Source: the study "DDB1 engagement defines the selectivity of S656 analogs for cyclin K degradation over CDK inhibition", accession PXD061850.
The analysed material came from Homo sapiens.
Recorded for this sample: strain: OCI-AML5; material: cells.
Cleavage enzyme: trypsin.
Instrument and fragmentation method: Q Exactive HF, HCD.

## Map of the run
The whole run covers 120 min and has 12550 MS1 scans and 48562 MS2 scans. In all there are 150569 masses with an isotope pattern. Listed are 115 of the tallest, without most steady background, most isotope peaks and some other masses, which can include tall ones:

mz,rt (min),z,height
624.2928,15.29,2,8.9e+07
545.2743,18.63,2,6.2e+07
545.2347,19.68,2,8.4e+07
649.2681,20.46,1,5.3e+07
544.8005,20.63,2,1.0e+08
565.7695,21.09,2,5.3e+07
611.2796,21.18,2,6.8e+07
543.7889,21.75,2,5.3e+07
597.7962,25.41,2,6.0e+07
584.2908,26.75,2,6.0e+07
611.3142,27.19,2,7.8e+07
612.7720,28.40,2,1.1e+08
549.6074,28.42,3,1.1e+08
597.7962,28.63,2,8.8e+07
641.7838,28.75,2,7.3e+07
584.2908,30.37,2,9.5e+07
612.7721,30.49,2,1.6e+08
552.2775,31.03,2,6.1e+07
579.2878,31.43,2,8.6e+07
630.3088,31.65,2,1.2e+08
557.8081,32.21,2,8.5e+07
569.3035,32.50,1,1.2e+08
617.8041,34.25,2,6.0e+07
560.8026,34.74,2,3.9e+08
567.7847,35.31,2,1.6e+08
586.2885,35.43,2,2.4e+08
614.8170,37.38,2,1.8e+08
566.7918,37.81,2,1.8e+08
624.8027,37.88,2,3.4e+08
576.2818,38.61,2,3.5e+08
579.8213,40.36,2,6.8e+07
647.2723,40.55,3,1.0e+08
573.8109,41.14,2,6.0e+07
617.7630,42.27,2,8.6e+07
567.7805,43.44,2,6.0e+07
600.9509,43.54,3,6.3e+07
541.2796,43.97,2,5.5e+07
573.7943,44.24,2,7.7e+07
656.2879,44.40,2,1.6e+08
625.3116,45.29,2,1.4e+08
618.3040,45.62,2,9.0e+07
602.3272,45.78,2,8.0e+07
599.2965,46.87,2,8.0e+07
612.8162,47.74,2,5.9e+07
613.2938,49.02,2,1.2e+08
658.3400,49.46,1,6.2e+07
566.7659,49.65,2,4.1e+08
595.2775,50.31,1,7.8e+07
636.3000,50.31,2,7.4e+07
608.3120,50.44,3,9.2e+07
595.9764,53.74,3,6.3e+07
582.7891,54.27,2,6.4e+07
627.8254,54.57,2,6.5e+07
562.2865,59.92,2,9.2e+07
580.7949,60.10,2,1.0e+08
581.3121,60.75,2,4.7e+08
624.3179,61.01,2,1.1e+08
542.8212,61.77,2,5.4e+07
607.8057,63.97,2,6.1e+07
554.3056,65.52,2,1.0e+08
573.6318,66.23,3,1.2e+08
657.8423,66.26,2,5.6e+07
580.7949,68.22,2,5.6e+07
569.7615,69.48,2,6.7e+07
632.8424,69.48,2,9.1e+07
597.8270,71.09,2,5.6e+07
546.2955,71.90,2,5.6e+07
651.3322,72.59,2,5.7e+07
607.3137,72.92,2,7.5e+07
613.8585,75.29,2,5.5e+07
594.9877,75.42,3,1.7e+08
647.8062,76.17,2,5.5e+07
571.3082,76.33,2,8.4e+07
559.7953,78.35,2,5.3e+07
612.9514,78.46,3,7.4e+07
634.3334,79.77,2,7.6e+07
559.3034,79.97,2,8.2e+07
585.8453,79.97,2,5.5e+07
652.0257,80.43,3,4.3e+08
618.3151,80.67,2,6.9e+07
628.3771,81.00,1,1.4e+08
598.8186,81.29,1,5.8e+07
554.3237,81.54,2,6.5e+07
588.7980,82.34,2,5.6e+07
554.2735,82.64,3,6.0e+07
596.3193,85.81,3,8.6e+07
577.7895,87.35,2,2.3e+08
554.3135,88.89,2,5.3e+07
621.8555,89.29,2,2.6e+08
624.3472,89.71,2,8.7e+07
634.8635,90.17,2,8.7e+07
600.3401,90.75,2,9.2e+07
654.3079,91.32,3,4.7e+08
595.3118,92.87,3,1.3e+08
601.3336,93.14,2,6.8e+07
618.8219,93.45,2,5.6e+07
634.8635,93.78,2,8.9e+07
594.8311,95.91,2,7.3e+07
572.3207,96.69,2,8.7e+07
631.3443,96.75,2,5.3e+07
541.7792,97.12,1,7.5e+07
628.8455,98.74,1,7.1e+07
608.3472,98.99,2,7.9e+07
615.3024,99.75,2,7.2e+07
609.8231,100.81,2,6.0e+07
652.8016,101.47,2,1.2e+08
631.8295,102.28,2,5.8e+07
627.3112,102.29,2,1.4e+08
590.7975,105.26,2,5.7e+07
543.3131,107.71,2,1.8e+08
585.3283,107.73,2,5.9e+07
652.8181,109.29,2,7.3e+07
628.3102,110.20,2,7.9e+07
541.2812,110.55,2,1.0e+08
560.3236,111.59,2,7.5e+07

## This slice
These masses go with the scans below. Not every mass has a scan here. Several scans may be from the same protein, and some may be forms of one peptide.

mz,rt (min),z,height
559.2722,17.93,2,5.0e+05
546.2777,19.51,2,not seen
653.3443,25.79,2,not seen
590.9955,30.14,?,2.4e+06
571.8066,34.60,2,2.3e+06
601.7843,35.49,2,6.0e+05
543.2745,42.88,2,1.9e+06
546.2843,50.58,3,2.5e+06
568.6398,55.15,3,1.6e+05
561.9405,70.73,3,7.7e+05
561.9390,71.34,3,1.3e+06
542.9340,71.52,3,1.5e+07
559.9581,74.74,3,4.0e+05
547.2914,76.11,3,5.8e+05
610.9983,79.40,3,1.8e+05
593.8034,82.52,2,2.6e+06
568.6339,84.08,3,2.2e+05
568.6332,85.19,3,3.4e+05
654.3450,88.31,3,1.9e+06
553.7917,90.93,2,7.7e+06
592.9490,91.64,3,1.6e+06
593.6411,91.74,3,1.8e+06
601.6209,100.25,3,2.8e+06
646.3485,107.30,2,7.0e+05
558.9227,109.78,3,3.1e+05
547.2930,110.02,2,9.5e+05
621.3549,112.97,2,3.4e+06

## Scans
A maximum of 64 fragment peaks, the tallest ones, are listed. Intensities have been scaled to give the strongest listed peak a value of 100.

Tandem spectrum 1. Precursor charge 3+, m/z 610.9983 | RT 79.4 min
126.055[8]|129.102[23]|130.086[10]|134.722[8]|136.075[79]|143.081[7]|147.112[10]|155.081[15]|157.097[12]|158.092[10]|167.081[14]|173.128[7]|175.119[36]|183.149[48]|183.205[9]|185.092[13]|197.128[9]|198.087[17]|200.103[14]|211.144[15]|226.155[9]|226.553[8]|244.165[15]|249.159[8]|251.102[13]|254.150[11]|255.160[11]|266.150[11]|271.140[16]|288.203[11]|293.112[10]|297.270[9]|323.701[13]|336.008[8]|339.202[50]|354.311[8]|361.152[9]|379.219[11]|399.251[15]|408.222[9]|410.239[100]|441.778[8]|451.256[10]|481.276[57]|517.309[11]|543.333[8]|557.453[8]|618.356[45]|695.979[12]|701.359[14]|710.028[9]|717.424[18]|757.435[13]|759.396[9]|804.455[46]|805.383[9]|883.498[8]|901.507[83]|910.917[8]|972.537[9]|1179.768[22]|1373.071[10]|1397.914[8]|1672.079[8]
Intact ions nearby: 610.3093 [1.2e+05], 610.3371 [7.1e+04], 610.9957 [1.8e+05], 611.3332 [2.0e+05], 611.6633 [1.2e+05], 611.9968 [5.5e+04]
Marked peaks: b4+ 410.24; y9+ 901.51; Imm-Y 136.08; b5+ 481.28; b3+ 339.20; a2+ 183.15; y8+ 804.46; y6+ 618.36; y1+ 175.12; y7+ 717.42; QAA internal 271.14; b2+ 211.14; PS-H2O internal 167.08; QA internal 200.10; b7+ 701.36; PS internal 185.09; PS-CO internal 157.10; y2+ 288.20; y5+ 517.31; y1-NH3+ 158.09; y9++ 451.26; y10+ 972.54; y9-H2O+ 883.50; AA internal 143.08
Interpretation: (+26.02)-ALQAAYGASAPSVTSAALR
Est. probability: 90%
Source protein: Aflatoxin B1 aldehyde reductase member 2 (AKR7A2, O43488)

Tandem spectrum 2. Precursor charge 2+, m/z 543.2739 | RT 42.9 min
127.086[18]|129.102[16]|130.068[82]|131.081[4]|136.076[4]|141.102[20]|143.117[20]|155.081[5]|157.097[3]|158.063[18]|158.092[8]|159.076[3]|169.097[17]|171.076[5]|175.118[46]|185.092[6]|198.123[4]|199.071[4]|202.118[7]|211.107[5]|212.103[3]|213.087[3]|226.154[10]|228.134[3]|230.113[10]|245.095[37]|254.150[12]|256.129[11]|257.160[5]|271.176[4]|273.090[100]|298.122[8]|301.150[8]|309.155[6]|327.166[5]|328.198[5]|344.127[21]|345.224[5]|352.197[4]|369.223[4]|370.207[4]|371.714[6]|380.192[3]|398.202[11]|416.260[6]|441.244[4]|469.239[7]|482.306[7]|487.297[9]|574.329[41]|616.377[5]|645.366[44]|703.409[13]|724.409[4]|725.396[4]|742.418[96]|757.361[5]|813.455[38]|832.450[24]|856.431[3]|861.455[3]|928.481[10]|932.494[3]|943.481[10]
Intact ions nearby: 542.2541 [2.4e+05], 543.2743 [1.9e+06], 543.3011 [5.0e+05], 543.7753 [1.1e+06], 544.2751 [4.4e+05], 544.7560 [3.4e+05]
Marked peaks: b2+ 273.09; y8+ 742.42; a1+ 130.07; y1+ 175.12; y7+ 645.37; y6+ 574.33; y9+ 813.46; a2+ 245.10; b3+ 344.13; AP-CO internal 141.10; b1+ 158.06; AP internal 169.10; PAS internal 256.13; PASAA internal 398.20; ASA internal 230.11; y10+ 928.48; y5+ 487.30; y1-NH3+ 158.09; ASAA internal 301.15; PASAAA internal 469.24; y8++ 371.71; y4+ 416.26; APAS internal 327.17; y2-NH3+ 257.16; y3-NH3+ 328.20; y3+ 345.22; AS-CO internal 131.08; y8-H2O+ 724.41; y8-NH3+ 725.40; AS internal 159.08; ASA-H2O internal 212.10
Interpretation: (+26.02)-MDAPASAAAVR
Est. probability: 90%
Source protein: Aflatoxin B1 aldehyde reductase member 2 (AKR7A2, O43488)

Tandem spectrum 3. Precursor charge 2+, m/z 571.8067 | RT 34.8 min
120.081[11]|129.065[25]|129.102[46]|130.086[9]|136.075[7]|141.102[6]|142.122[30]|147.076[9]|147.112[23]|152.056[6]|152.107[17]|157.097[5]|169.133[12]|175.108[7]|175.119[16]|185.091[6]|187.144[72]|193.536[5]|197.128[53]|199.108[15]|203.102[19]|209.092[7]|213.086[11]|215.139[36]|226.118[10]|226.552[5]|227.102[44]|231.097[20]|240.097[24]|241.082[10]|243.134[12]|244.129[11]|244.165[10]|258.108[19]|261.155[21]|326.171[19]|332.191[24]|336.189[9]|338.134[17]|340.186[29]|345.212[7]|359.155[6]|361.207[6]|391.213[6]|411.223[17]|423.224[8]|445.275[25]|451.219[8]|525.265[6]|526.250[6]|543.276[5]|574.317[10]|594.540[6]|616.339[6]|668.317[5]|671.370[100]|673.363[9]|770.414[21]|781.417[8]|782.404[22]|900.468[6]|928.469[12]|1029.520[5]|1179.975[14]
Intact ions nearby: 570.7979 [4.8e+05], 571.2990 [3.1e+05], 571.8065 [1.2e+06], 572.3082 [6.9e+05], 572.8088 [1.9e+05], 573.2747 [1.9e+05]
Marked peaks: y6+ 671.37; a2+ 187.14; b2-H2O+ 197.13; y1-H2O+ 129.10; PE internal 227.10; b2+ 215.14; PEL internal 340.19; y4+ 445.28; y3+ 332.19; EQ-H2O internal 240.10; y1+ 147.11; y7-NH3+ 782.40; y2+ 261.16; TE internal 231.10; EQ internal 258.11; b3-H2O+ 326.17; TE-CO internal 203.10; PELA internal 411.22; PE-CO internal 199.11; EL internal 243.13; y8+ 928.47; TE-H2O internal 213.09; y2-NH3+ 244.13; QP internal 226.12; y5+ 574.32; y1-NH3+ 130.09; y6++ 336.19; y7-H2O+ 781.42; PE-H2O internal 209.09; TEQ internal 359.16; y7-H2O++ 391.21; PELAN internal 525.27; y9+ 1029.52
Interpretation: LTEQPELANK
Est. probability: 99%
Source protein: Dihydrofolate reductase (DHFR, P00374)

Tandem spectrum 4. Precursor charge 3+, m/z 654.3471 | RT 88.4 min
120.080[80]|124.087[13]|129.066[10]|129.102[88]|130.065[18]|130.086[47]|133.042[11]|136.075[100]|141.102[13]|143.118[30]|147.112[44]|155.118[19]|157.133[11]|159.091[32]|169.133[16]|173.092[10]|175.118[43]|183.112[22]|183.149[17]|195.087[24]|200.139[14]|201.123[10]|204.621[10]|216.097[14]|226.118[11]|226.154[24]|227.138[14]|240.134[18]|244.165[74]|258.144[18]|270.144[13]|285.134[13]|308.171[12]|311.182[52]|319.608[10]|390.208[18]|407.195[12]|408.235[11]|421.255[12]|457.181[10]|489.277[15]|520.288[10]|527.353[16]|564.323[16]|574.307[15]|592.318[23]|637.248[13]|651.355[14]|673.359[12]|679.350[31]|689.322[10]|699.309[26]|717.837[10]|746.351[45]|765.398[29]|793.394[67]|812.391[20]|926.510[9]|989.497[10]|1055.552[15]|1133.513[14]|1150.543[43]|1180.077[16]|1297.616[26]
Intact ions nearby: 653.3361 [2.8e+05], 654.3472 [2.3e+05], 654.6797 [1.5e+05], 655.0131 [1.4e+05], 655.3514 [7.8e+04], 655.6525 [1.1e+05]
Marked peaks: y1-H2O+ 129.10; Imm-F 120.08; y2+ 244.17; b8+ 793.39; b3+ 311.18; y1-NH3+ 130.09; b14++ 746.35; y1+ 147.11; b11+ 1150.54; b7+ 679.35; a8+ 765.40; b12+ 1297.62; HG internal 195.09; y2-H2O+ 226.15; b6+ 592.32; y5+ 527.35; a6+ 564.32; b6-H2O+ 574.31; y9+ 1055.55; b11-NH3+ 1133.51; a7+ 651.36; y2-NH3+ 227.14; FH internal 285.13; HGL internal 308.17; HGLL internal 421.26; b4+ 408.24; GAP internal 226.12; b13++ 717.84; b4++ 204.62; GA internal 129.07; DFHG internal 457.18; y8+ 926.51
Interpretation: (+26.02)-RGAPPSSNIEDFHGLLPK
Est. probability: 85%
Source protein: Matrin-3 (MATR3, P43243)

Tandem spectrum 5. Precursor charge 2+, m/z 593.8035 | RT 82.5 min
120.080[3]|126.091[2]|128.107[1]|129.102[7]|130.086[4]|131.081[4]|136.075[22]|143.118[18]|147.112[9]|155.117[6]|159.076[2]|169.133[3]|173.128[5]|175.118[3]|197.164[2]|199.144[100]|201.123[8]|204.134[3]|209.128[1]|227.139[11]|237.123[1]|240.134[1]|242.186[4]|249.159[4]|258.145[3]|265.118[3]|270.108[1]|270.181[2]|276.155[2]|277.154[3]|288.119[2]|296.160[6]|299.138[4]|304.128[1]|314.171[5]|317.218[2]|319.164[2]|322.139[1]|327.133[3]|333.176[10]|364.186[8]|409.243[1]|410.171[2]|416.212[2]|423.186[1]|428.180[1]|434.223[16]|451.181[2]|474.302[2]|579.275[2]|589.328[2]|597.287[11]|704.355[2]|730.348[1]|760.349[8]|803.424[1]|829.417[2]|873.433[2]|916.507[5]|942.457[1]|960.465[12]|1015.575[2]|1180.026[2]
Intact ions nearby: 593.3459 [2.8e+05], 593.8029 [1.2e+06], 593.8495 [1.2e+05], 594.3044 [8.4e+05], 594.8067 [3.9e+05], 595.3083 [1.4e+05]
Marked peaks: a2+ 199.14; Imm-Y 136.08; y4+ 434.22; y8+ 960.47; b2+ 227.14; y5+ 597.29; y3+ 333.18; y1+ 147.11; y6+ 760.35; SLY internal 364.19; IS internal 201.12; y1-H2O+ 129.10; b3-H2O+ 296.16; IS-CO internal 173.13; b3+ 314.17; TG-CO internal 131.08; YY-CO internal 299.14; LY-CO internal 249.16; y1-NH3+ 130.09; YT internal 265.12; LY internal 277.15; y2-H2O+ 258.15; YY internal 327.13; TGE internal 288.12; y4-H2O+ 416.21; y7+ 873.43; y5-H2O+ 579.28; y2+ 276.16; TG internal 159.08; YYT-H2O internal 410.17; YTGE internal 451.18; YTG internal 322.14; b2-H2O+ 209.13; YTG-H2O internal 304.13; YYT internal 428.18; YT-CO internal 237.12; b4-H2O+ 409.24; TGE-H2O internal 270.11; y8-H2O+ 942.46
Interpretation: (+26.02)-SISLYYTGEK
Est. probability: 85%
Source protein: Nucleolin (NCL, P19338)

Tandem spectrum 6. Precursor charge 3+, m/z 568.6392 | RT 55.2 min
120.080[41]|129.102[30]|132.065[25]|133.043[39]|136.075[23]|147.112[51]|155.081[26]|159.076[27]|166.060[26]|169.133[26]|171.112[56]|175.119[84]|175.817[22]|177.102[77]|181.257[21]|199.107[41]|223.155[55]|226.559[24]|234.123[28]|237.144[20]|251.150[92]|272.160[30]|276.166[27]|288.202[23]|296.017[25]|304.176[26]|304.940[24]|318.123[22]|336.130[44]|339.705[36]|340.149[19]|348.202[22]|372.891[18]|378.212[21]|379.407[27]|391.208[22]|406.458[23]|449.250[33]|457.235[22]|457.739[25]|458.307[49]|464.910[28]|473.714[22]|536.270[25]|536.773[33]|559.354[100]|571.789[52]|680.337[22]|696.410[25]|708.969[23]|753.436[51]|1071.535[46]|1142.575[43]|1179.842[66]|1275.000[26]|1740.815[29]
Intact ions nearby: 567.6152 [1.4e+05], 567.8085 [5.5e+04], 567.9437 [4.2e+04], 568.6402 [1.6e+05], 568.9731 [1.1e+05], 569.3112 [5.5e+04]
Marked peaks: y5+ 559.35; y1+ 175.12; a2+ 171.11; y11++ 571.79; y7+ 753.44; y4+ 458.31; y10+ 1071.54; y11+ 1142.58; b2+ 199.11; Imm-C(cam) 133.04; y6-H2O++ 339.71; b4+ 449.25; y10++ iso1 536.77; LAS internal 272.16; y13+++ 464.91; y6+ 696.41; y10++ 536.27; y8++ iso1 457.74; y2+ 288.20; PIH internal 348.20; y8++ 457.24
Interpretation: TPIHLASAC(+57.02)GHTAVLR
Est. probability: 99%
Source protein: Serine/threonine-protein phosphatase 6 regulatory ankyrin repeat subunit C (ANKRD52, Q8NB46)

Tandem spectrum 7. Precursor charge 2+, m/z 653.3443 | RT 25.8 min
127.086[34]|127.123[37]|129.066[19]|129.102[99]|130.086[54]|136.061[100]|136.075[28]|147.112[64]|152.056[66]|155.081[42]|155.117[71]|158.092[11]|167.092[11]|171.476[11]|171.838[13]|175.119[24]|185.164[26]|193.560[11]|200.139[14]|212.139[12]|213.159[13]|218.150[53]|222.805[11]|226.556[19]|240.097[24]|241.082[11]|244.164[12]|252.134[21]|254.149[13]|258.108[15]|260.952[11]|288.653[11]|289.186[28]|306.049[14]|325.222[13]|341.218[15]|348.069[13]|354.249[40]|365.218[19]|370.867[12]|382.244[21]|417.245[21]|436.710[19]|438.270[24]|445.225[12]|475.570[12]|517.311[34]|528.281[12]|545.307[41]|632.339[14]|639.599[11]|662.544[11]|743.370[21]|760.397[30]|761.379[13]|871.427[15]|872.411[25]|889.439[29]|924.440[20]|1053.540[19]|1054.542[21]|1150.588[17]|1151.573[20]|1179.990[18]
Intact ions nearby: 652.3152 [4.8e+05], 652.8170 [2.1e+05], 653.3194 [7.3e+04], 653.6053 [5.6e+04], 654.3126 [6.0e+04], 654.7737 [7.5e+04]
Marked peaks: y1-H2O+ 129.10; b1+ 155.12; y1+ 147.11; y1-NH3+ 130.09; y2+ 218.15; b5+ 545.31; a4+ 354.25; a1+ 127.12; a5+ 517.31; b7+ 760.40; b8+ 889.44; y3+ 289.19; Imm-Y 136.08; b8-NH3+ 872.41; QE-H2O internal 240.10; b3-NH3+ 252.13; y4+ 417.25; b7-NH3+ 743.37; b4+ 382.24; y11+ 1151.57; y8+ 924.44; b8-NH3++ 436.71; b4-NH3+ 365.22; QE internal 258.11; b8-H2O+ 871.43; y2-H2O+ 200.14; b6+ 632.34; y7+ 761.38; b8++ 445.23; b5-NH3+ 528.28; b2+ 212.14
Interpretation: (+26.02)-KGGLYSQEQAAK
Est. probability: 90%
Source protein: Guanine nucleotide-binding protein-like 3-like protein (GNL3L, Q9NVN8)

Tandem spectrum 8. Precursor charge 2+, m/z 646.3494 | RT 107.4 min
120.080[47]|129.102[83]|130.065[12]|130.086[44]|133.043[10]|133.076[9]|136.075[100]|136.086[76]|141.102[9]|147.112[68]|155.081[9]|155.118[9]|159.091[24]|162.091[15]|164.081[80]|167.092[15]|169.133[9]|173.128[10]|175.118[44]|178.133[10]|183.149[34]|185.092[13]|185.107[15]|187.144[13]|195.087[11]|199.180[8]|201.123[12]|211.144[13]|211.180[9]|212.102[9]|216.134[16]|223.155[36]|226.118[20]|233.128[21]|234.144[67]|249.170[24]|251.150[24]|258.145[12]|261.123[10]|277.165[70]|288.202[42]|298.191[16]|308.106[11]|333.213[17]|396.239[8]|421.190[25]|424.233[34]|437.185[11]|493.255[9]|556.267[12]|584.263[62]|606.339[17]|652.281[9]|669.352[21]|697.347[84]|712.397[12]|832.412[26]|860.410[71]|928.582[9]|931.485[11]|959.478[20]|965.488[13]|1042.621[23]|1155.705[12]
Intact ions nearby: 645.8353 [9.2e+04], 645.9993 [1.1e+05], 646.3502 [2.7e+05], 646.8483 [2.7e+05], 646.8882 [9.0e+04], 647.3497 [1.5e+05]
Marked peaks: Imm-Y 136.08; b5+ 697.35; y1-H2O+ 129.10; b1+ 164.08; a1+ 136.09; b6+ 860.41; b2+ 277.17; y1+ 147.11; y2+ 234.14; b4+ 584.26; Imm-F 120.08; y1-NH3+ 130.09; b3+ 424.23; a6+ 832.41; LFC(+57.02) internal 421.19; a2+ 249.17; a5+ 669.35; b7+ 959.48; y3+ 333.21; y2-H2O+ 216.13; a4+ 556.27; a7+ 931.49; FC(+57.02) internal 308.11; C(+57.02)LY internal 437.19; Imm-C(cam) 133.04; a3+ 396.24
Interpretation: (+26.02)-HLFC(+57.02)LYVVSK
Est. probability: 85%
Source protein: Carnitine O-palmitoyltransferase 1, liver isoform (CPT1A, P50416)

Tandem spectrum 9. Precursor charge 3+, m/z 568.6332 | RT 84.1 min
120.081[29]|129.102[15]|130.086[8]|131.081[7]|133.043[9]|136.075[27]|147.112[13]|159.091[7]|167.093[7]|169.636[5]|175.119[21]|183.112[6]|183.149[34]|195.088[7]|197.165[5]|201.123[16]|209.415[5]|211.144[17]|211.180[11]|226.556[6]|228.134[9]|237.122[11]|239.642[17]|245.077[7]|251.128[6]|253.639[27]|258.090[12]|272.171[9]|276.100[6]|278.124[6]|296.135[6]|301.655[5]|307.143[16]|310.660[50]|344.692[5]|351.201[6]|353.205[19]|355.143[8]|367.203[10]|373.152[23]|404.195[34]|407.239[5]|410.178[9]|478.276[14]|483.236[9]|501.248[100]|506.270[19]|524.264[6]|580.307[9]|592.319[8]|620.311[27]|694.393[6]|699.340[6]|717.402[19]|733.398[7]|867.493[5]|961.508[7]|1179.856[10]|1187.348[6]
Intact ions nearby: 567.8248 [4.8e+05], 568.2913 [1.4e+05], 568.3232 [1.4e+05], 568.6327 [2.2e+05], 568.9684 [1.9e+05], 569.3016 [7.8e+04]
Marked peaks: y4+ 501.25; b6++ 310.66; y3+ 404.20; a2+ 183.15; b5++ 253.64; b6+ 620.31; b5+ 506.27; b2+ 211.14; y2+ 307.14; y1-H2O+ 129.10; a5+ 478.28; y1+ 147.11; PC(+57.02) internal 258.09; b7++ 367.20; NI internal 228.13; TGHN internal 410.18; y4-H2O+ 483.24; Imm-C(cam) 133.04; PPC(+57.02) internal 355.14; a6+ 592.32; y1-NH3+ 130.09; b7+ 733.40; GH-CO internal 167.09; DE internal 245.08; GH internal 195.09; b9+ 961.51; TGH-H2O internal 278.12; TGH internal 296.14; b4-H2O+ 351.20; y4++ 251.13; b6-H2O++ 301.66
Interpretation: (+26.02)-IATGHNIIDELPPC(+57.02)K
Est. probability: 85%
Source protein: Synaptophysin-like protein 1 (SYPL1, Q16563)

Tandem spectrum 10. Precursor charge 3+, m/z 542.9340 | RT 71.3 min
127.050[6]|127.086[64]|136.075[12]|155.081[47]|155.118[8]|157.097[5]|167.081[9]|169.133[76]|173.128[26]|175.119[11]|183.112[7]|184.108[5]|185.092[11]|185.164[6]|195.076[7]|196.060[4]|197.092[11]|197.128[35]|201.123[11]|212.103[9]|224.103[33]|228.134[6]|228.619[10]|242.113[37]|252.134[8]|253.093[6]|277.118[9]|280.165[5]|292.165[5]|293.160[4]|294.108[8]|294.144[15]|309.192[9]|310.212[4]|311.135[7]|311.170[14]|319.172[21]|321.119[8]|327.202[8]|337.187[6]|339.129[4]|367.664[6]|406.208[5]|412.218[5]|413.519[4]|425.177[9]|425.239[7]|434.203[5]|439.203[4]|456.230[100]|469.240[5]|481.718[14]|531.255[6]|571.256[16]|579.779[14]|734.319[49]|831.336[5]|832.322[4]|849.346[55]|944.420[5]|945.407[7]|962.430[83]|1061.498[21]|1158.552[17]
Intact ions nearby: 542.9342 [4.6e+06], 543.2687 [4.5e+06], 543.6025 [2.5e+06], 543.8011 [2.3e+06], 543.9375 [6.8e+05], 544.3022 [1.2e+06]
Marked peaks: y4+ 456.23; y8+ 962.43; PV-CO internal 169.13; a2+ 127.09; y7+ 849.35; y6+ 734.32; b2+ 155.08; b3+ 242.11; PV internal 197.13; b3-H2O+ 224.10; SL-CO internal 173.13; y3+ 319.17; y9+ 1061.50; y10+ 1158.55; y5+ 571.26; y10++ 579.78; y8++ 481.72; NPV internal 311.17; Imm-Y 136.08; y1+ 175.12; SL internal 201.12; PS internal 185.09; y4++ 228.62; PS-H2O internal 167.08; NP internal 212.10; y7++ 425.18; y8-NH3+ 945.41; PVLD internal 425.24; SL-H2O internal 183.11; b4-H2O+ 337.19; y9++ 531.26; y6++ 367.66; LN internal 228.13; DH internal 253.09; y8-H2O+ 944.42; PSLN internal 412.22; b5+ 469.24; PS-CO internal 157.10; y7-H2O+ 831.34; NP-CO internal 184.11; y7-NH3+ 832.32; PVL internal 310.21; y4-NH3+ 439.20
Interpretation: GPSLNPVLDYDHGSR
Est. probability: 99%
Source protein: Matrin-3 (MATR3, P43243)

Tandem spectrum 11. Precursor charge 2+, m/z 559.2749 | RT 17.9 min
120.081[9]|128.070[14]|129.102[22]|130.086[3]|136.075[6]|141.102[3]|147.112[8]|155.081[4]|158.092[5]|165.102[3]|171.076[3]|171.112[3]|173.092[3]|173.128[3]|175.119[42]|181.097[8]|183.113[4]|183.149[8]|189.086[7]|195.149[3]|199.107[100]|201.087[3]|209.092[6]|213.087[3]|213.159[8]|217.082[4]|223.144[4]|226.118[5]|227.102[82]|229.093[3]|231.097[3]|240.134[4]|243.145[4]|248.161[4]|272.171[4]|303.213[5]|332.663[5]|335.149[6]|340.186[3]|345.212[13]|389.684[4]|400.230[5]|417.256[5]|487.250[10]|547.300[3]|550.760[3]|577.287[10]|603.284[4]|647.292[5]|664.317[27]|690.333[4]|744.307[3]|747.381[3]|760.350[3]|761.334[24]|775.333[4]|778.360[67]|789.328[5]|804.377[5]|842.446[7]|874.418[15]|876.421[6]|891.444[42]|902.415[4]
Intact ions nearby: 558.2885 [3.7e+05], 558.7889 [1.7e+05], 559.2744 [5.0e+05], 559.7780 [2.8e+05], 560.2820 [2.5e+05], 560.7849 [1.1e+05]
Marked peaks: a2+ 199.11; b2+ 227.10; y6+ 778.36; y7+ 891.44; y1+ 175.12; y5+ 664.32; y6-NH3+ 761.33; y7-NH3+ 874.42; a1+ 128.07; y4+ 577.29; b2-H2O+ 209.09; y1-NH3+ 158.09; y5-NH3+ 647.29; y3-NH3+ 400.23; y5++ 332.66; y3+ 417.26; y2+ 303.21; NK internal 243.15; y6++ 389.68; y6-H2O+ 760.35; b3+ 340.19; precursor-NH3++ 550.76
Interpretation: (+26.02)-EALNSC(+57.02)NKR
Est. probability: 85%
Source protein: Nucleolin (NCL, P19338)

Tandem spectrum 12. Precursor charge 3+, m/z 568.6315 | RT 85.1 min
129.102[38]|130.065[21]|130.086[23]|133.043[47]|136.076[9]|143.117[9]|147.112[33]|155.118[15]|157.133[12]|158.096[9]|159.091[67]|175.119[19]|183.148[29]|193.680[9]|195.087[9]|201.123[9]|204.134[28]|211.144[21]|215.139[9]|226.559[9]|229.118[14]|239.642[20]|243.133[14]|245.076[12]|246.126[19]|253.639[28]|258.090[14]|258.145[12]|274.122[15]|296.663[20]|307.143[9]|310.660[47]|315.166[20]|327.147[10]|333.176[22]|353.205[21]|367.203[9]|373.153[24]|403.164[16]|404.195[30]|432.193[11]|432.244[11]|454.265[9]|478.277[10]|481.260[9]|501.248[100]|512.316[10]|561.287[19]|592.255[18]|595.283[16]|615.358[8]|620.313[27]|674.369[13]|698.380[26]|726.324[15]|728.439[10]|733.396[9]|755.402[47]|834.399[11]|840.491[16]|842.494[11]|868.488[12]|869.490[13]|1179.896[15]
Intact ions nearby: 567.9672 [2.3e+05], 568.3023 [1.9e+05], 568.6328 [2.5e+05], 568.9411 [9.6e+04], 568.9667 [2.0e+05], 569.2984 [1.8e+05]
Same precursor as scan 9. Shared peaks include scan 9's b6+, b6++, b7+, b7++, y1+, y2+, y3+ and y4+.
Marked peaks: y4+ 501.25; Imm-C(cam) 133.04; b6++ 310.66; y1-H2O+ 129.10; y1+ 147.11; y3+ 404.20; a2+ 183.15; b5++ 253.64; b6+ 620.31; y1-NH3+ 130.09; b2+ 211.14; HNII internal 478.28; b7++ 367.20; b9++ 481.26; b7+ 733.40; y2+ 307.14
Interpretation: (+26.02)-IATGHNIIDELPPC(+57.02)K
Est. probability: 85%
Source protein: Synaptophysin-like protein 1 (SYPL1, Q16563)

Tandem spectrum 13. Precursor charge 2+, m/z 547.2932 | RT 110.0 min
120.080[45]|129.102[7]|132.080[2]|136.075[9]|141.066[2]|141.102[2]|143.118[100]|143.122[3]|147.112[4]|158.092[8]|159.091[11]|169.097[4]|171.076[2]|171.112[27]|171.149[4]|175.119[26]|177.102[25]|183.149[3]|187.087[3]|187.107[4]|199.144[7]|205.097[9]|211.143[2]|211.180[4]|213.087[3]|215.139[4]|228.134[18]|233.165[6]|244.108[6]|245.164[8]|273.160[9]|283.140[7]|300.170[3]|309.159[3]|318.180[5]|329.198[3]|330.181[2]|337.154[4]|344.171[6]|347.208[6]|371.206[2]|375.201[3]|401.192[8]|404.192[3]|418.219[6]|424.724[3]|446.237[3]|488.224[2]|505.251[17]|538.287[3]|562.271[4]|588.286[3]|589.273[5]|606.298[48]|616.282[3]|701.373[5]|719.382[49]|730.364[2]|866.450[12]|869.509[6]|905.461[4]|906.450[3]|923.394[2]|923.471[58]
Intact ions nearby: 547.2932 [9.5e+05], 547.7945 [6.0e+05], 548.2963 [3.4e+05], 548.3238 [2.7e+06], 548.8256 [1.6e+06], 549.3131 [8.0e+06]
Marked peaks: a2+ 143.12; y8+ 923.47; y6+ 719.38; y5+ 606.30; Imm-F 120.08; b2+ 171.11; y1+ 175.12; GF-CO internal 177.10; b3+ 228.13; y4+ 505.25; y7+ 866.45; Imm-W 159.09; GF internal 205.10; y3-NH3+ 401.19; y1-NH3+ 158.09; y3+ 418.22; y2-NH3+ 344.17; a4+ 347.21; GW internal 244.11; y6-H2O+ 701.37; y5-NH3+ 589.27; IGF internal 318.18; LT internal 215.14; y8-H2O+ 905.46; precursor-H2O++ 538.29; y5-H2O+ 588.29; y7-H2O++ 424.72; b4+ 375.20; y8-NH3+ 906.45; y4-NH3+ 488.22
Interpretation: GIGFLTSGWR
Est. probability: 99%
Source protein: Large ribosomal subunit protein mL41 (MRPL41, Q8IXM3)

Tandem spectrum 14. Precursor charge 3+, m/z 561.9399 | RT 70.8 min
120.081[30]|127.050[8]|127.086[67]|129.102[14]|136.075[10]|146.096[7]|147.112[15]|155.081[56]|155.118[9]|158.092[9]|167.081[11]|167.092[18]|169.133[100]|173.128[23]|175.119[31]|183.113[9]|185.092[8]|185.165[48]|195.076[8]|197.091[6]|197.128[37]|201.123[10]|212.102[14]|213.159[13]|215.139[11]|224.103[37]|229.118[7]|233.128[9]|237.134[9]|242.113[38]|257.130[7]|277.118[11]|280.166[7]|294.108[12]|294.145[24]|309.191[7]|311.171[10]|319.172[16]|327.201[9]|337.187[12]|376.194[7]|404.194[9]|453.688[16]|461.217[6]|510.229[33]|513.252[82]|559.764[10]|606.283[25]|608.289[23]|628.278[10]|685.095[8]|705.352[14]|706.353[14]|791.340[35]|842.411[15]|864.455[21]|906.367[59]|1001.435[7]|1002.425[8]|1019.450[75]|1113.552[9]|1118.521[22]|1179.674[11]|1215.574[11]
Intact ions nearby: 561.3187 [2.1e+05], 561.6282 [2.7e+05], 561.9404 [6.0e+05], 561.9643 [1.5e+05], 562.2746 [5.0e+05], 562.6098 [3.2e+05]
Against scan 10, the neutral mass is about 57.02 Da heavier. The peaks in common include that scan's b2+, b3+, y1+ and y3+. Shifted by that mass, divided by the ion's charge: scan 10's y4+ to 513.25, y4++ to 257.13, y5+ to 628.28, y6+ to 791.34, y7+ to 906.37.
Marked peaks: PV-CO internal 169.13; y4+ 513.25; y8+ 1019.45; a2+ 127.09; y7+ 906.37; b2+ 155.08; VL-CO internal 185.17; b3+ 242.11; b3-H2O+ 224.10; PV internal 197.13; y6+ 791.34; y8++ 510.23; y1+ 175.12; SL-CO internal 173.13; y10++ 608.29; y9+ 1118.52; y7++ 453.69; y3+ 319.17; precursor++ 842.41; NP internal 212.10; VL internal 213.16; b4-H2O+ 337.19; y10+ 1215.57; PS-H2O internal 167.08; y5+ 628.28; y9++ 559.76; NPV internal 311.17; Imm-Y 136.08; SL internal 201.12; y1-NH3+ 158.09; SL-H2O internal 183.11; PS internal 185.09; y8-NH3+ 1002.43; y8-H2O+ 1001.44; y4++ 257.13; LD internal 229.12
Interpretation: GPSLNPVLDYDH(+57.02)GSR
Est. probability: 70%
Source protein: Matrin-3 (MATR3, P43243), if the peptide is right

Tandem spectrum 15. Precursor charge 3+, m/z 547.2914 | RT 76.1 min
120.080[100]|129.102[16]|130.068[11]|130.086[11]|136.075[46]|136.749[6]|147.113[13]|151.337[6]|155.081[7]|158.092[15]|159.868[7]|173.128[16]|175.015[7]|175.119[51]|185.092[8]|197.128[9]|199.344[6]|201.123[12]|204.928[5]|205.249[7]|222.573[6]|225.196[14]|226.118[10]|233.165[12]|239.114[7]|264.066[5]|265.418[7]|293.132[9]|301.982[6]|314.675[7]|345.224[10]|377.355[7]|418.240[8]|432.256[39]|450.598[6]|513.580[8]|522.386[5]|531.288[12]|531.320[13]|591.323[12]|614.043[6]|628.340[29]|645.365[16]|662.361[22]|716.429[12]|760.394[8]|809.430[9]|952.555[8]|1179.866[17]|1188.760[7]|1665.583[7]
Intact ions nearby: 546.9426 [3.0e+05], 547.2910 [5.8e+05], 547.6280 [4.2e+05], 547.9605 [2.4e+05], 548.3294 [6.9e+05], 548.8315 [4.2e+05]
Marked peaks: Imm-F 120.08; y1+ 175.12; y4+ 432.26; y6-NH3+ 628.34; b7+ 662.36; y6+ 645.37; y1-NH3+ 158.09; y5+ 531.32; b6+ 591.32; y3+ 345.22; b8+ 809.43; y7+ 760.39; y6-NH3++ 314.68
Interpretation: TPLHAAAFADNVSGLR
Est. probability: 99%
Source protein: Serine/threonine-protein phosphatase 6 regulatory ankyrin repeat subunit C (ANKRD52, Q8NB46)

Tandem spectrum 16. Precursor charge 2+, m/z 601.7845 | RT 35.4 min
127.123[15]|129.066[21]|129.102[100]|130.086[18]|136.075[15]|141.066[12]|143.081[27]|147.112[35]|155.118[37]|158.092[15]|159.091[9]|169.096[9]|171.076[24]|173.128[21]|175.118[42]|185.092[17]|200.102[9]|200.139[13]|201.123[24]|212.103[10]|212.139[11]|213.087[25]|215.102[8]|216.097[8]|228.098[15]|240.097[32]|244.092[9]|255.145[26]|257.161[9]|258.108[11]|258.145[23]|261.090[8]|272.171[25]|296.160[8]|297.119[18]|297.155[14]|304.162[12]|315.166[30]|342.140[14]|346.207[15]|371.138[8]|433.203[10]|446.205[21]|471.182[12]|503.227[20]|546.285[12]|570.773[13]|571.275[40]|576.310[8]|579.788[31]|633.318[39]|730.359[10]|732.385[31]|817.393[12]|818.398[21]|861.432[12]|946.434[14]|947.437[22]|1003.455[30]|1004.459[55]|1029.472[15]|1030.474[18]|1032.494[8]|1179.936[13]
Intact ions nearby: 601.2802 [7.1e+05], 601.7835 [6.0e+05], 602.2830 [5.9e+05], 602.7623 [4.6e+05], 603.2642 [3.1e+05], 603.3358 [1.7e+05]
Marked peaks: y1+ 175.12; y5+ 633.32; y6+ 732.39; a2+ 143.08; b2+ 171.08; y1-NH3+ 158.09; b3+ 228.10; b4+ 342.14; y7+ 861.43; y4+ 546.29; b5+ 471.18; y2+ 304.16; y3+ 433.20; a3+ 200.10; y9+ 1032.49
Interpretation: (+26.02)-SGGNEVSIEER
Est. probability: 85%
Source protein: WD repeat-containing protein 43 (WDR43, Q15061)

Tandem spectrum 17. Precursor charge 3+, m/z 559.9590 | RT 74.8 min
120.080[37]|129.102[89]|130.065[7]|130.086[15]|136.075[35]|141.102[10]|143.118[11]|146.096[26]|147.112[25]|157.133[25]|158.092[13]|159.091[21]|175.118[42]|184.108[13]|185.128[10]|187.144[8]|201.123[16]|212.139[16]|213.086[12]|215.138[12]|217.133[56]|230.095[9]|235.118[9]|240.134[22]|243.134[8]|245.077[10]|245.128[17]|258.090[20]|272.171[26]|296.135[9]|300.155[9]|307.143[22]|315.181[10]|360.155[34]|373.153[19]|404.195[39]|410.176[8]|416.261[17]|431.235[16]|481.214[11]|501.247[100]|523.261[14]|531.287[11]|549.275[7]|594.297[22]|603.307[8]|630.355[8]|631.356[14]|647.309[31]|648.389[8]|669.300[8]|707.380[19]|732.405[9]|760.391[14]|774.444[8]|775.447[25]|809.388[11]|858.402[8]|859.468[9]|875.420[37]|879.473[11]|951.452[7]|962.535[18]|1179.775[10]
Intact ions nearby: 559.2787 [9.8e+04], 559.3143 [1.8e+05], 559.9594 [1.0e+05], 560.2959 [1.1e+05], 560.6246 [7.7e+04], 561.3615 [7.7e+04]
Compared with scan 12, this peptide measures about 26.02 Da lighter. The peaks in common include that scan's y1+, y2+, y3+ and y4+. Shifted by that mass: that scan's b2+ to 185.13, b6+ to 594.30, b7+ to 707.38.
Marked peaks: y4+ 501.25; y1-H2O+ 129.10; y3+ 404.20; y1+ 147.11; a2+ 157.13; b6+ 594.30; y2+ 307.14; b7+ 707.38; y1-NH3+ 130.09; b2+ 185.13; TGH internal 296.14; y7+ 858.40; TGHN internal 410.18
Interpretation: IATGHNIIDELPPC(+57.02)K
Est. probability: 99%
Source protein: Synaptophysin-like protein 1 (SYPL1, Q16563)

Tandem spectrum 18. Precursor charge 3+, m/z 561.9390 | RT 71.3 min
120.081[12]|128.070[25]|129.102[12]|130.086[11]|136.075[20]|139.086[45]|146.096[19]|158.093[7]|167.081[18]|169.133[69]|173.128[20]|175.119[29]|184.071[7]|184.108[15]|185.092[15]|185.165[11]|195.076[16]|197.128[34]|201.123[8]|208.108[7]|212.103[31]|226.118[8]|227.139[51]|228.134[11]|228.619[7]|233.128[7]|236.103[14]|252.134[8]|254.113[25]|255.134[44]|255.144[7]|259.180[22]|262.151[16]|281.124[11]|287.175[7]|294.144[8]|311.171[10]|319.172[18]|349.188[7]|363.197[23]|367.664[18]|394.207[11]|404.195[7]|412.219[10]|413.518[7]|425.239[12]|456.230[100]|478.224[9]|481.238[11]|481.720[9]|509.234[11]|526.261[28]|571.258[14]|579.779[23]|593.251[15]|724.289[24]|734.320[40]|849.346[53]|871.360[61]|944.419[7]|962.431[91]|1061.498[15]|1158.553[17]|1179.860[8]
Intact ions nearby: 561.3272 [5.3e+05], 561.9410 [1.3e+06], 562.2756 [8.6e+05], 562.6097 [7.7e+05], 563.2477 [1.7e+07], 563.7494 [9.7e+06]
Compared with scan 10, the neutral mass is about 57.01 Da heavier. The peaks in common include scan 10's y6+, y6++, y7+, y8+, y8++, y9+, y10+ and y10++. Shifted by that mass: scan 10's b2+ to 212.10, b5+ to 526.26.
Marked peaks: y4+ 456.23; y8+ 962.43; PV-CO internal 169.13; y7+ 849.35; y6+ 734.32; PV internal 197.13; b2+ 212.10; y1+ 175.12; b5+ 526.26; y10++ 579.78; Imm-Y 136.08; SL-CO internal 173.13; PS-H2O internal 167.08; y3+ 319.17; y6++ 367.66; y10+ 1158.55; y2+ 262.15; y9+ 1061.50; a2+ 184.11; PS internal 185.09; y5+ 571.26; PVLD internal 425.24; b3-H2O+ 281.12; LN internal 228.13; b4-H2O+ 394.21; b5-NH3+ 509.23; NPV internal 311.17; b4+ 412.22; y8++ 481.72; SL internal 201.12; y4++ 228.62; y1-NH3+ 158.09; y8-H2O+ 944.42
Interpretation: (+57.02)-GPSLNPVLDYDHGSR
Est. probability: 65%
Source protein: Matrin-3 (MATR3, P43243), if the peptide is right

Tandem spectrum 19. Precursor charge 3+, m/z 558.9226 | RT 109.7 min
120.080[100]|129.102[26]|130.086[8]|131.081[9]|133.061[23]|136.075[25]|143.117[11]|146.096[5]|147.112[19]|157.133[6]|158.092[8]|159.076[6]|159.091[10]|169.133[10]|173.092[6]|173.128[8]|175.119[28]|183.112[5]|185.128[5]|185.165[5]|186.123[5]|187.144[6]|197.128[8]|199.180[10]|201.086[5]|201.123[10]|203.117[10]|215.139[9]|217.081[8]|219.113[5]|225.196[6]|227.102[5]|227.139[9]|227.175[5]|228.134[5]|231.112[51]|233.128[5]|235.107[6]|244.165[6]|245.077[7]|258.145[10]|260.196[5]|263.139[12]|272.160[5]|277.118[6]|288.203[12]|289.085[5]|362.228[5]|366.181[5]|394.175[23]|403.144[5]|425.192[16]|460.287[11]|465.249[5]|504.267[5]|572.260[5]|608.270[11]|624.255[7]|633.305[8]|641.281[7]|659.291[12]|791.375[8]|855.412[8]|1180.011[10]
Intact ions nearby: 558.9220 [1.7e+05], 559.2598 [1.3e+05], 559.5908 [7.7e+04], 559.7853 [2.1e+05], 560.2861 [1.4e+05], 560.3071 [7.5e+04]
Marked peaks: Imm-F 120.08; b2+ 231.11; y1-H2O+ 129.10; Imm-Y 136.08; b3+ 394.18; y1+ 147.11; YV internal 263.14; b5+ 608.27; a2+ 203.12; y2-H2O+ 258.15; SA-CO internal 131.08; y1-NH3+ 130.09; y7+ 791.38; ES internal 217.08; y5+ 633.31; ED internal 245.08; SA internal 159.08; FE internal 277.12; AE-CO internal 173.09; AE internal 201.09; a3+ 366.18; a1+ 146.10; SAED internal 403.14; y4+ 504.27
Interpretation: (+26.02)-FGYVDFESAEDLEK
Est. probability: 85%
Source protein: Nucleolin (NCL, P19338)

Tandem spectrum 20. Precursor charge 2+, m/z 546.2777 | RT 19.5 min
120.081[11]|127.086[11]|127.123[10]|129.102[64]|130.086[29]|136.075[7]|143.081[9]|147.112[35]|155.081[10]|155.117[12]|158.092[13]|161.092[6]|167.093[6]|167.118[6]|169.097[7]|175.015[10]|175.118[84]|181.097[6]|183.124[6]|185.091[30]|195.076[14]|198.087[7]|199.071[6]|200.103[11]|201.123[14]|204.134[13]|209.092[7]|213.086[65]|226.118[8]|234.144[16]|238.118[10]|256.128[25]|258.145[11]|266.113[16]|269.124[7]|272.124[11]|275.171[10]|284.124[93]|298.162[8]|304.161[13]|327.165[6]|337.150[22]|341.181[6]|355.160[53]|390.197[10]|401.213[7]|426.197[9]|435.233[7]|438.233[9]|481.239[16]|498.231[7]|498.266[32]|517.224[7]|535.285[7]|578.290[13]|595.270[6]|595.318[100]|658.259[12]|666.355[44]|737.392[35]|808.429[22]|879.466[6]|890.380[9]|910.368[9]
Marked peaks: y5+ 595.32; b3+ 284.12; y1+ 175.12; b2+ 213.09; b4+ 355.16; y6+ 666.36; y7+ 737.39; y4+ 498.27; a2+ 185.09; a3+ 256.13; y8+ 808.43; b4-H2O+ 337.15; b3-H2O+ 266.11; y4-NH3+ 481.24; b2-H2O+ 195.08; y1-NH3+ 158.09; y5-NH3+ 578.29; y2+ 304.16; GAA internal 200.10; b5+ 426.20; AA internal 143.08; y5++ 298.16; AP internal 169.10; y3+ 401.21; a4+ 327.17; y9+ 879.47
Interpretation: (+26.02)-EGAAAAPPPER
Est. probability: 90%
Source protein: Endoplasmic reticulum metallopeptidase 1 (ERMP1, Q7Z2K6)

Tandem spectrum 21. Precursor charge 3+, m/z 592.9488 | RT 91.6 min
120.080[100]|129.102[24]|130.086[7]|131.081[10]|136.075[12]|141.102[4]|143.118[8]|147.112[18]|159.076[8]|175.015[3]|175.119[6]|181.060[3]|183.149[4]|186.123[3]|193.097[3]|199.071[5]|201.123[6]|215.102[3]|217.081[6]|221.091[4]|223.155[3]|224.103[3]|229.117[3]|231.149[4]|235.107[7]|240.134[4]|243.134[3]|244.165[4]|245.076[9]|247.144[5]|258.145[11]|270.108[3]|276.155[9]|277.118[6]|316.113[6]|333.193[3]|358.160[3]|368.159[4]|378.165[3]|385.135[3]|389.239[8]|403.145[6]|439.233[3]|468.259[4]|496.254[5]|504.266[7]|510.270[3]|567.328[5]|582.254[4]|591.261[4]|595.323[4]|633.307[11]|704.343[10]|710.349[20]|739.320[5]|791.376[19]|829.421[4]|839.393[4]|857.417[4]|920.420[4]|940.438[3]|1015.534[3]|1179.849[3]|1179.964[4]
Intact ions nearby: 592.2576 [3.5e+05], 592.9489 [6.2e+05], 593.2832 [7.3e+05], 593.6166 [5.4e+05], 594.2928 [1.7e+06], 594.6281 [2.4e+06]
Compared with scan 19, the neutral mass is about 102.08 Da heavier. Recurring here: scan 19's y1+, y4+, y5+ and y7+. Shifted by that mass: scan 19's b2+ to 333.19 (b3+ here), b3+ to 496.25 (b4+ here), b5+ to 710.35 (b6+ here).
Marked peaks: Imm-F 120.08; y1-H2O+ 129.10; b6+ 710.35; y7+ 791.38; y1+ 147.11; Imm-Y 136.08; y5+ 633.31; y2-H2O+ 258.15; y6+ 704.34; SA-CO internal 131.08; y2+ 276.16; ED internal 245.08; y3+ 389.24; SA internal 159.08; y4+ 504.27; y1-NH3+ 130.09; ES internal 217.08; AED internal 316.11; SAED internal 403.15; FE internal 277.12; DL-CO internal 201.12; b4+ 496.25; a5+ 567.33; ES-H2O internal 199.07; b7+ 857.42; b5+ 595.32; FGY internal 368.16; a4+ 468.26; y8+ 920.42; a7+ 829.42; GY internal 221.09; DL internal 229.12; LE internal 243.13; GY-CO internal 193.10; VD internal 215.10; b3+ 333.19; EDL internal 358.16; YVD internal 378.17
Interpretation: KFGYVDFESAEDLEK
Est. probability: 99%
Source protein: Nucleolin (NCL, P19338)

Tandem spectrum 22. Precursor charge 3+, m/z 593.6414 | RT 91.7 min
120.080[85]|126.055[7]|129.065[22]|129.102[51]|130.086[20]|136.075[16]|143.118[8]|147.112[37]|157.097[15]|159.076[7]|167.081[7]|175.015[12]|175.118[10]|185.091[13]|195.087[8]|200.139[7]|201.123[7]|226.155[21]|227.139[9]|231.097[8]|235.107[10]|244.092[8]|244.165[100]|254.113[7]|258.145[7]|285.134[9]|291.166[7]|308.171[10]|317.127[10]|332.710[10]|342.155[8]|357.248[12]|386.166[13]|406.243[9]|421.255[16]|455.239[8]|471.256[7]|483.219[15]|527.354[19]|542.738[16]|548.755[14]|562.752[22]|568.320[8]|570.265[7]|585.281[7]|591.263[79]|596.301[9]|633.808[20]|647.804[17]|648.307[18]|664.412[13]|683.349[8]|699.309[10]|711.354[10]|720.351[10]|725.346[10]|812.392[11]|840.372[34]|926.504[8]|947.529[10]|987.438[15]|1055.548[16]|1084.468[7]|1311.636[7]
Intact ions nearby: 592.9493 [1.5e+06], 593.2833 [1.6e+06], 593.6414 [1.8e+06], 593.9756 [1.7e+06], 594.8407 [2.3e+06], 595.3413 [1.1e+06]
Compared with scan 4, the neutral mass is about 182.12 Da lighter. The peaks in common include scan 4's y1+, y2+, y5+, y8+ and y9+. Moved by the same mass: scan 4's b3+ to 129.07 (b2+ here).
Marked peaks: y2+ 244.17; Imm-F 120.08; y1-H2O+ 129.10; y1+ 147.11; b2+ 129.07; y2-H2O+ 226.16; y1-NH3+ 130.09; y5+ 527.35; y9+ 1055.55; HGLL internal 421.26; PPSSN internal 483.22; PSSN internal 386.17; y6+ 664.41; y3+ 357.25; HGL internal 308.17; y6++ 332.71; y7++ 406.24; y2-NH3+ 227.14; PPSSNI internal 596.30; FHG internal 342.16; y8+ 926.50; y8-NH3++ 455.24
Interpretation: GAPPSSNIEDFHGLLPK
Est. probability: 99%
Source protein: Matrin-3 (MATR3, P43243)

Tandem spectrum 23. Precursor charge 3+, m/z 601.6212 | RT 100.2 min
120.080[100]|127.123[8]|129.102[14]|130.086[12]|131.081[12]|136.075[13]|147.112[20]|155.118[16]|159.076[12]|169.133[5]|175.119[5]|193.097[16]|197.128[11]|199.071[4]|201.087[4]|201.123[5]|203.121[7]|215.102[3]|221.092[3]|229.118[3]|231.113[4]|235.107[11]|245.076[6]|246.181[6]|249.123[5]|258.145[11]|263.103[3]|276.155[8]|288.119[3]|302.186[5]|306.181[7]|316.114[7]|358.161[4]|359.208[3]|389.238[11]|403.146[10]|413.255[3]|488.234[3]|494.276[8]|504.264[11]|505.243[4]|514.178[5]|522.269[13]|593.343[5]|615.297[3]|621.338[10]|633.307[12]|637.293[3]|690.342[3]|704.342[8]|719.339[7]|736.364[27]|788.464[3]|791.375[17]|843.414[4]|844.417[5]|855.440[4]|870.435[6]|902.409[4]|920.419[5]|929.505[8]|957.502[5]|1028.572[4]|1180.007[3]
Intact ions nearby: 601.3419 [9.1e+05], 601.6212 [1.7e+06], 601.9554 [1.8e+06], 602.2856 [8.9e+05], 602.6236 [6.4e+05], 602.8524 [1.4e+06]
Compared with scan 21, this peptide measures about 26.02 Da heavier. Shared peaks include that scan's y1+, y2+, y3+, y4+, y5+, y6+, y7+ and y8+. Moved by the same mass: that scan's b3+ to 359.21, b4+ to 522.27, b5+ to 621.34, b6+ to 736.36.
Marked peaks: Imm-F 120.08; b6+ 736.36; y1+ 147.11; y7+ 791.38; GY-CO internal 193.10; b1+ 155.12; y1-H2O+ 129.10; Imm-Y 136.08; b4+ 522.27; y1-NH3+ 130.09; SA internal 159.08; y5+ 633.31; SA-CO internal 131.08; DF-CO internal 235.11; y3+ 389.24; y2-H2O+ 258.15; y4+ 504.26; SAED internal 403.15; b5+ 621.34; y6+ 704.34; y2+ 276.16; a4+ 494.28; a1+ 127.12; b6-NH3+ 719.34; AED internal 316.11; ED internal 245.08; b2+ 302.19; DL-CO internal 201.12; a5+ 593.34; y8+ 920.42; AE internal 201.09; EDL internal 358.16; y8-H2O+ 902.41; b4-NH3+ 505.24; DL internal 229.12; VD internal 215.10; ESA internal 288.12; DF internal 263.10; y5-H2O+ 615.30; GY internal 221.09; b3+ 359.21
Interpretation: (+26.02)-KFGYVDFESAEDLEK
Est. probability: 90%
Source protein: Nucleolin (NCL, P19338)

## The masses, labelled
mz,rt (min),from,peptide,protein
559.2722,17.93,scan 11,(+26.02)-EALNSC(+57.02)NKR,NCL
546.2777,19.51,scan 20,(+26.02)-EGAAAAPPPER,ERMP1
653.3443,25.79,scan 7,(+26.02)-KGGLYSQEQAAK,GNL3L
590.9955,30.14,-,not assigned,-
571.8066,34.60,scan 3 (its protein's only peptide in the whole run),LTEQPELANK,DHFR (rests on one peptide)
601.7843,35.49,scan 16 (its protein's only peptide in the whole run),(+26.02)-SGGNEVSIEER,WDR43 (rests on one peptide)
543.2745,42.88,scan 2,(+26.02)-MDAPASAAAVR,AKR7A2
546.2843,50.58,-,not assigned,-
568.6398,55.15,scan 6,TPIHLASAC(+57.02)GHTAVLR,ANKRD52
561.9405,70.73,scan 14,GPSLNPVLDYDH(+57.02)GSR (uncertain),"MATR3, if the peptide is right"
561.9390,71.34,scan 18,(+57.02)-GPSLNPVLDYDHGSR (uncertain),"MATR3, if the peptide is right"
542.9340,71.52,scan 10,GPSLNPVLDYDHGSR,MATR3
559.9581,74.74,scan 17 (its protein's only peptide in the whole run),IATGHNIIDELPPC(+57.02)K,SYPL1 (rests on one peptide)
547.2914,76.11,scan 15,TPLHAAAFADNVSGLR,ANKRD52
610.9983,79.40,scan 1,(+26.02)-ALQAAYGASAPSVTSAALR,AKR7A2
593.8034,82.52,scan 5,(+26.02)-SISLYYTGEK,NCL
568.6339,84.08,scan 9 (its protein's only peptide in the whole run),(+26.02)-IATGHNIIDELPPC(+57.02)K,SYPL1 (rests on one peptide)
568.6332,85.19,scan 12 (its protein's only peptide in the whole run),(+26.02)-IATGHNIIDELPPC(+57.02)K,SYPL1 (rests on one peptide)
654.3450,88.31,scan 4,(+26.02)-RGAPPSSNIEDFHGLLPK,MATR3
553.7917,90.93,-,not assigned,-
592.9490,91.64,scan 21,KFGYVDFESAEDLEK,NCL
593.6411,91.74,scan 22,GAPPSSNIEDFHGLLPK,MATR3
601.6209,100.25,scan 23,(+26.02)-KFGYVDFESAEDLEK,NCL
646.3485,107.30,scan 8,(+26.02)-HLFC(+57.02)LYVVSK,CPT1A
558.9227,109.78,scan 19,(+26.02)-FGYVDFESAEDLEK,NCL
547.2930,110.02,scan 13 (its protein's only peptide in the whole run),GIGFLTSGWR,MRPL41 (rests on one peptide)
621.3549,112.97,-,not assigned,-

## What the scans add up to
- Scans 1 and 2: 2 peptides of Aflatoxin B1 aldehyde reductase member 2 (AKR7A2, O43488). These scans cover residues 51-61 and 279-297 of its 359 residues.
- Scans 4, 10 and 22: 3 peptides of Matrin-3 (MATR3, P43243). These scans cover residues 193-207 and 270-287 of its 847 residues. Scans 14 and 18 may belong here too.
- Scans 5, 11, 19, 21 and 23: 4 peptides of Nucleolin (NCL, P19338). These scans cover residues 348-362, 458-467 and 538-546 of its 710 residues.
- Scans 6 and 15: 2 peptides of Serine/threonine-protein phosphatase 6 regulatory ankyrin repeat subunit C (ANKRD52, Q8NB46). These scans cover residues 756-771 and 860-875 of its 1076 residues.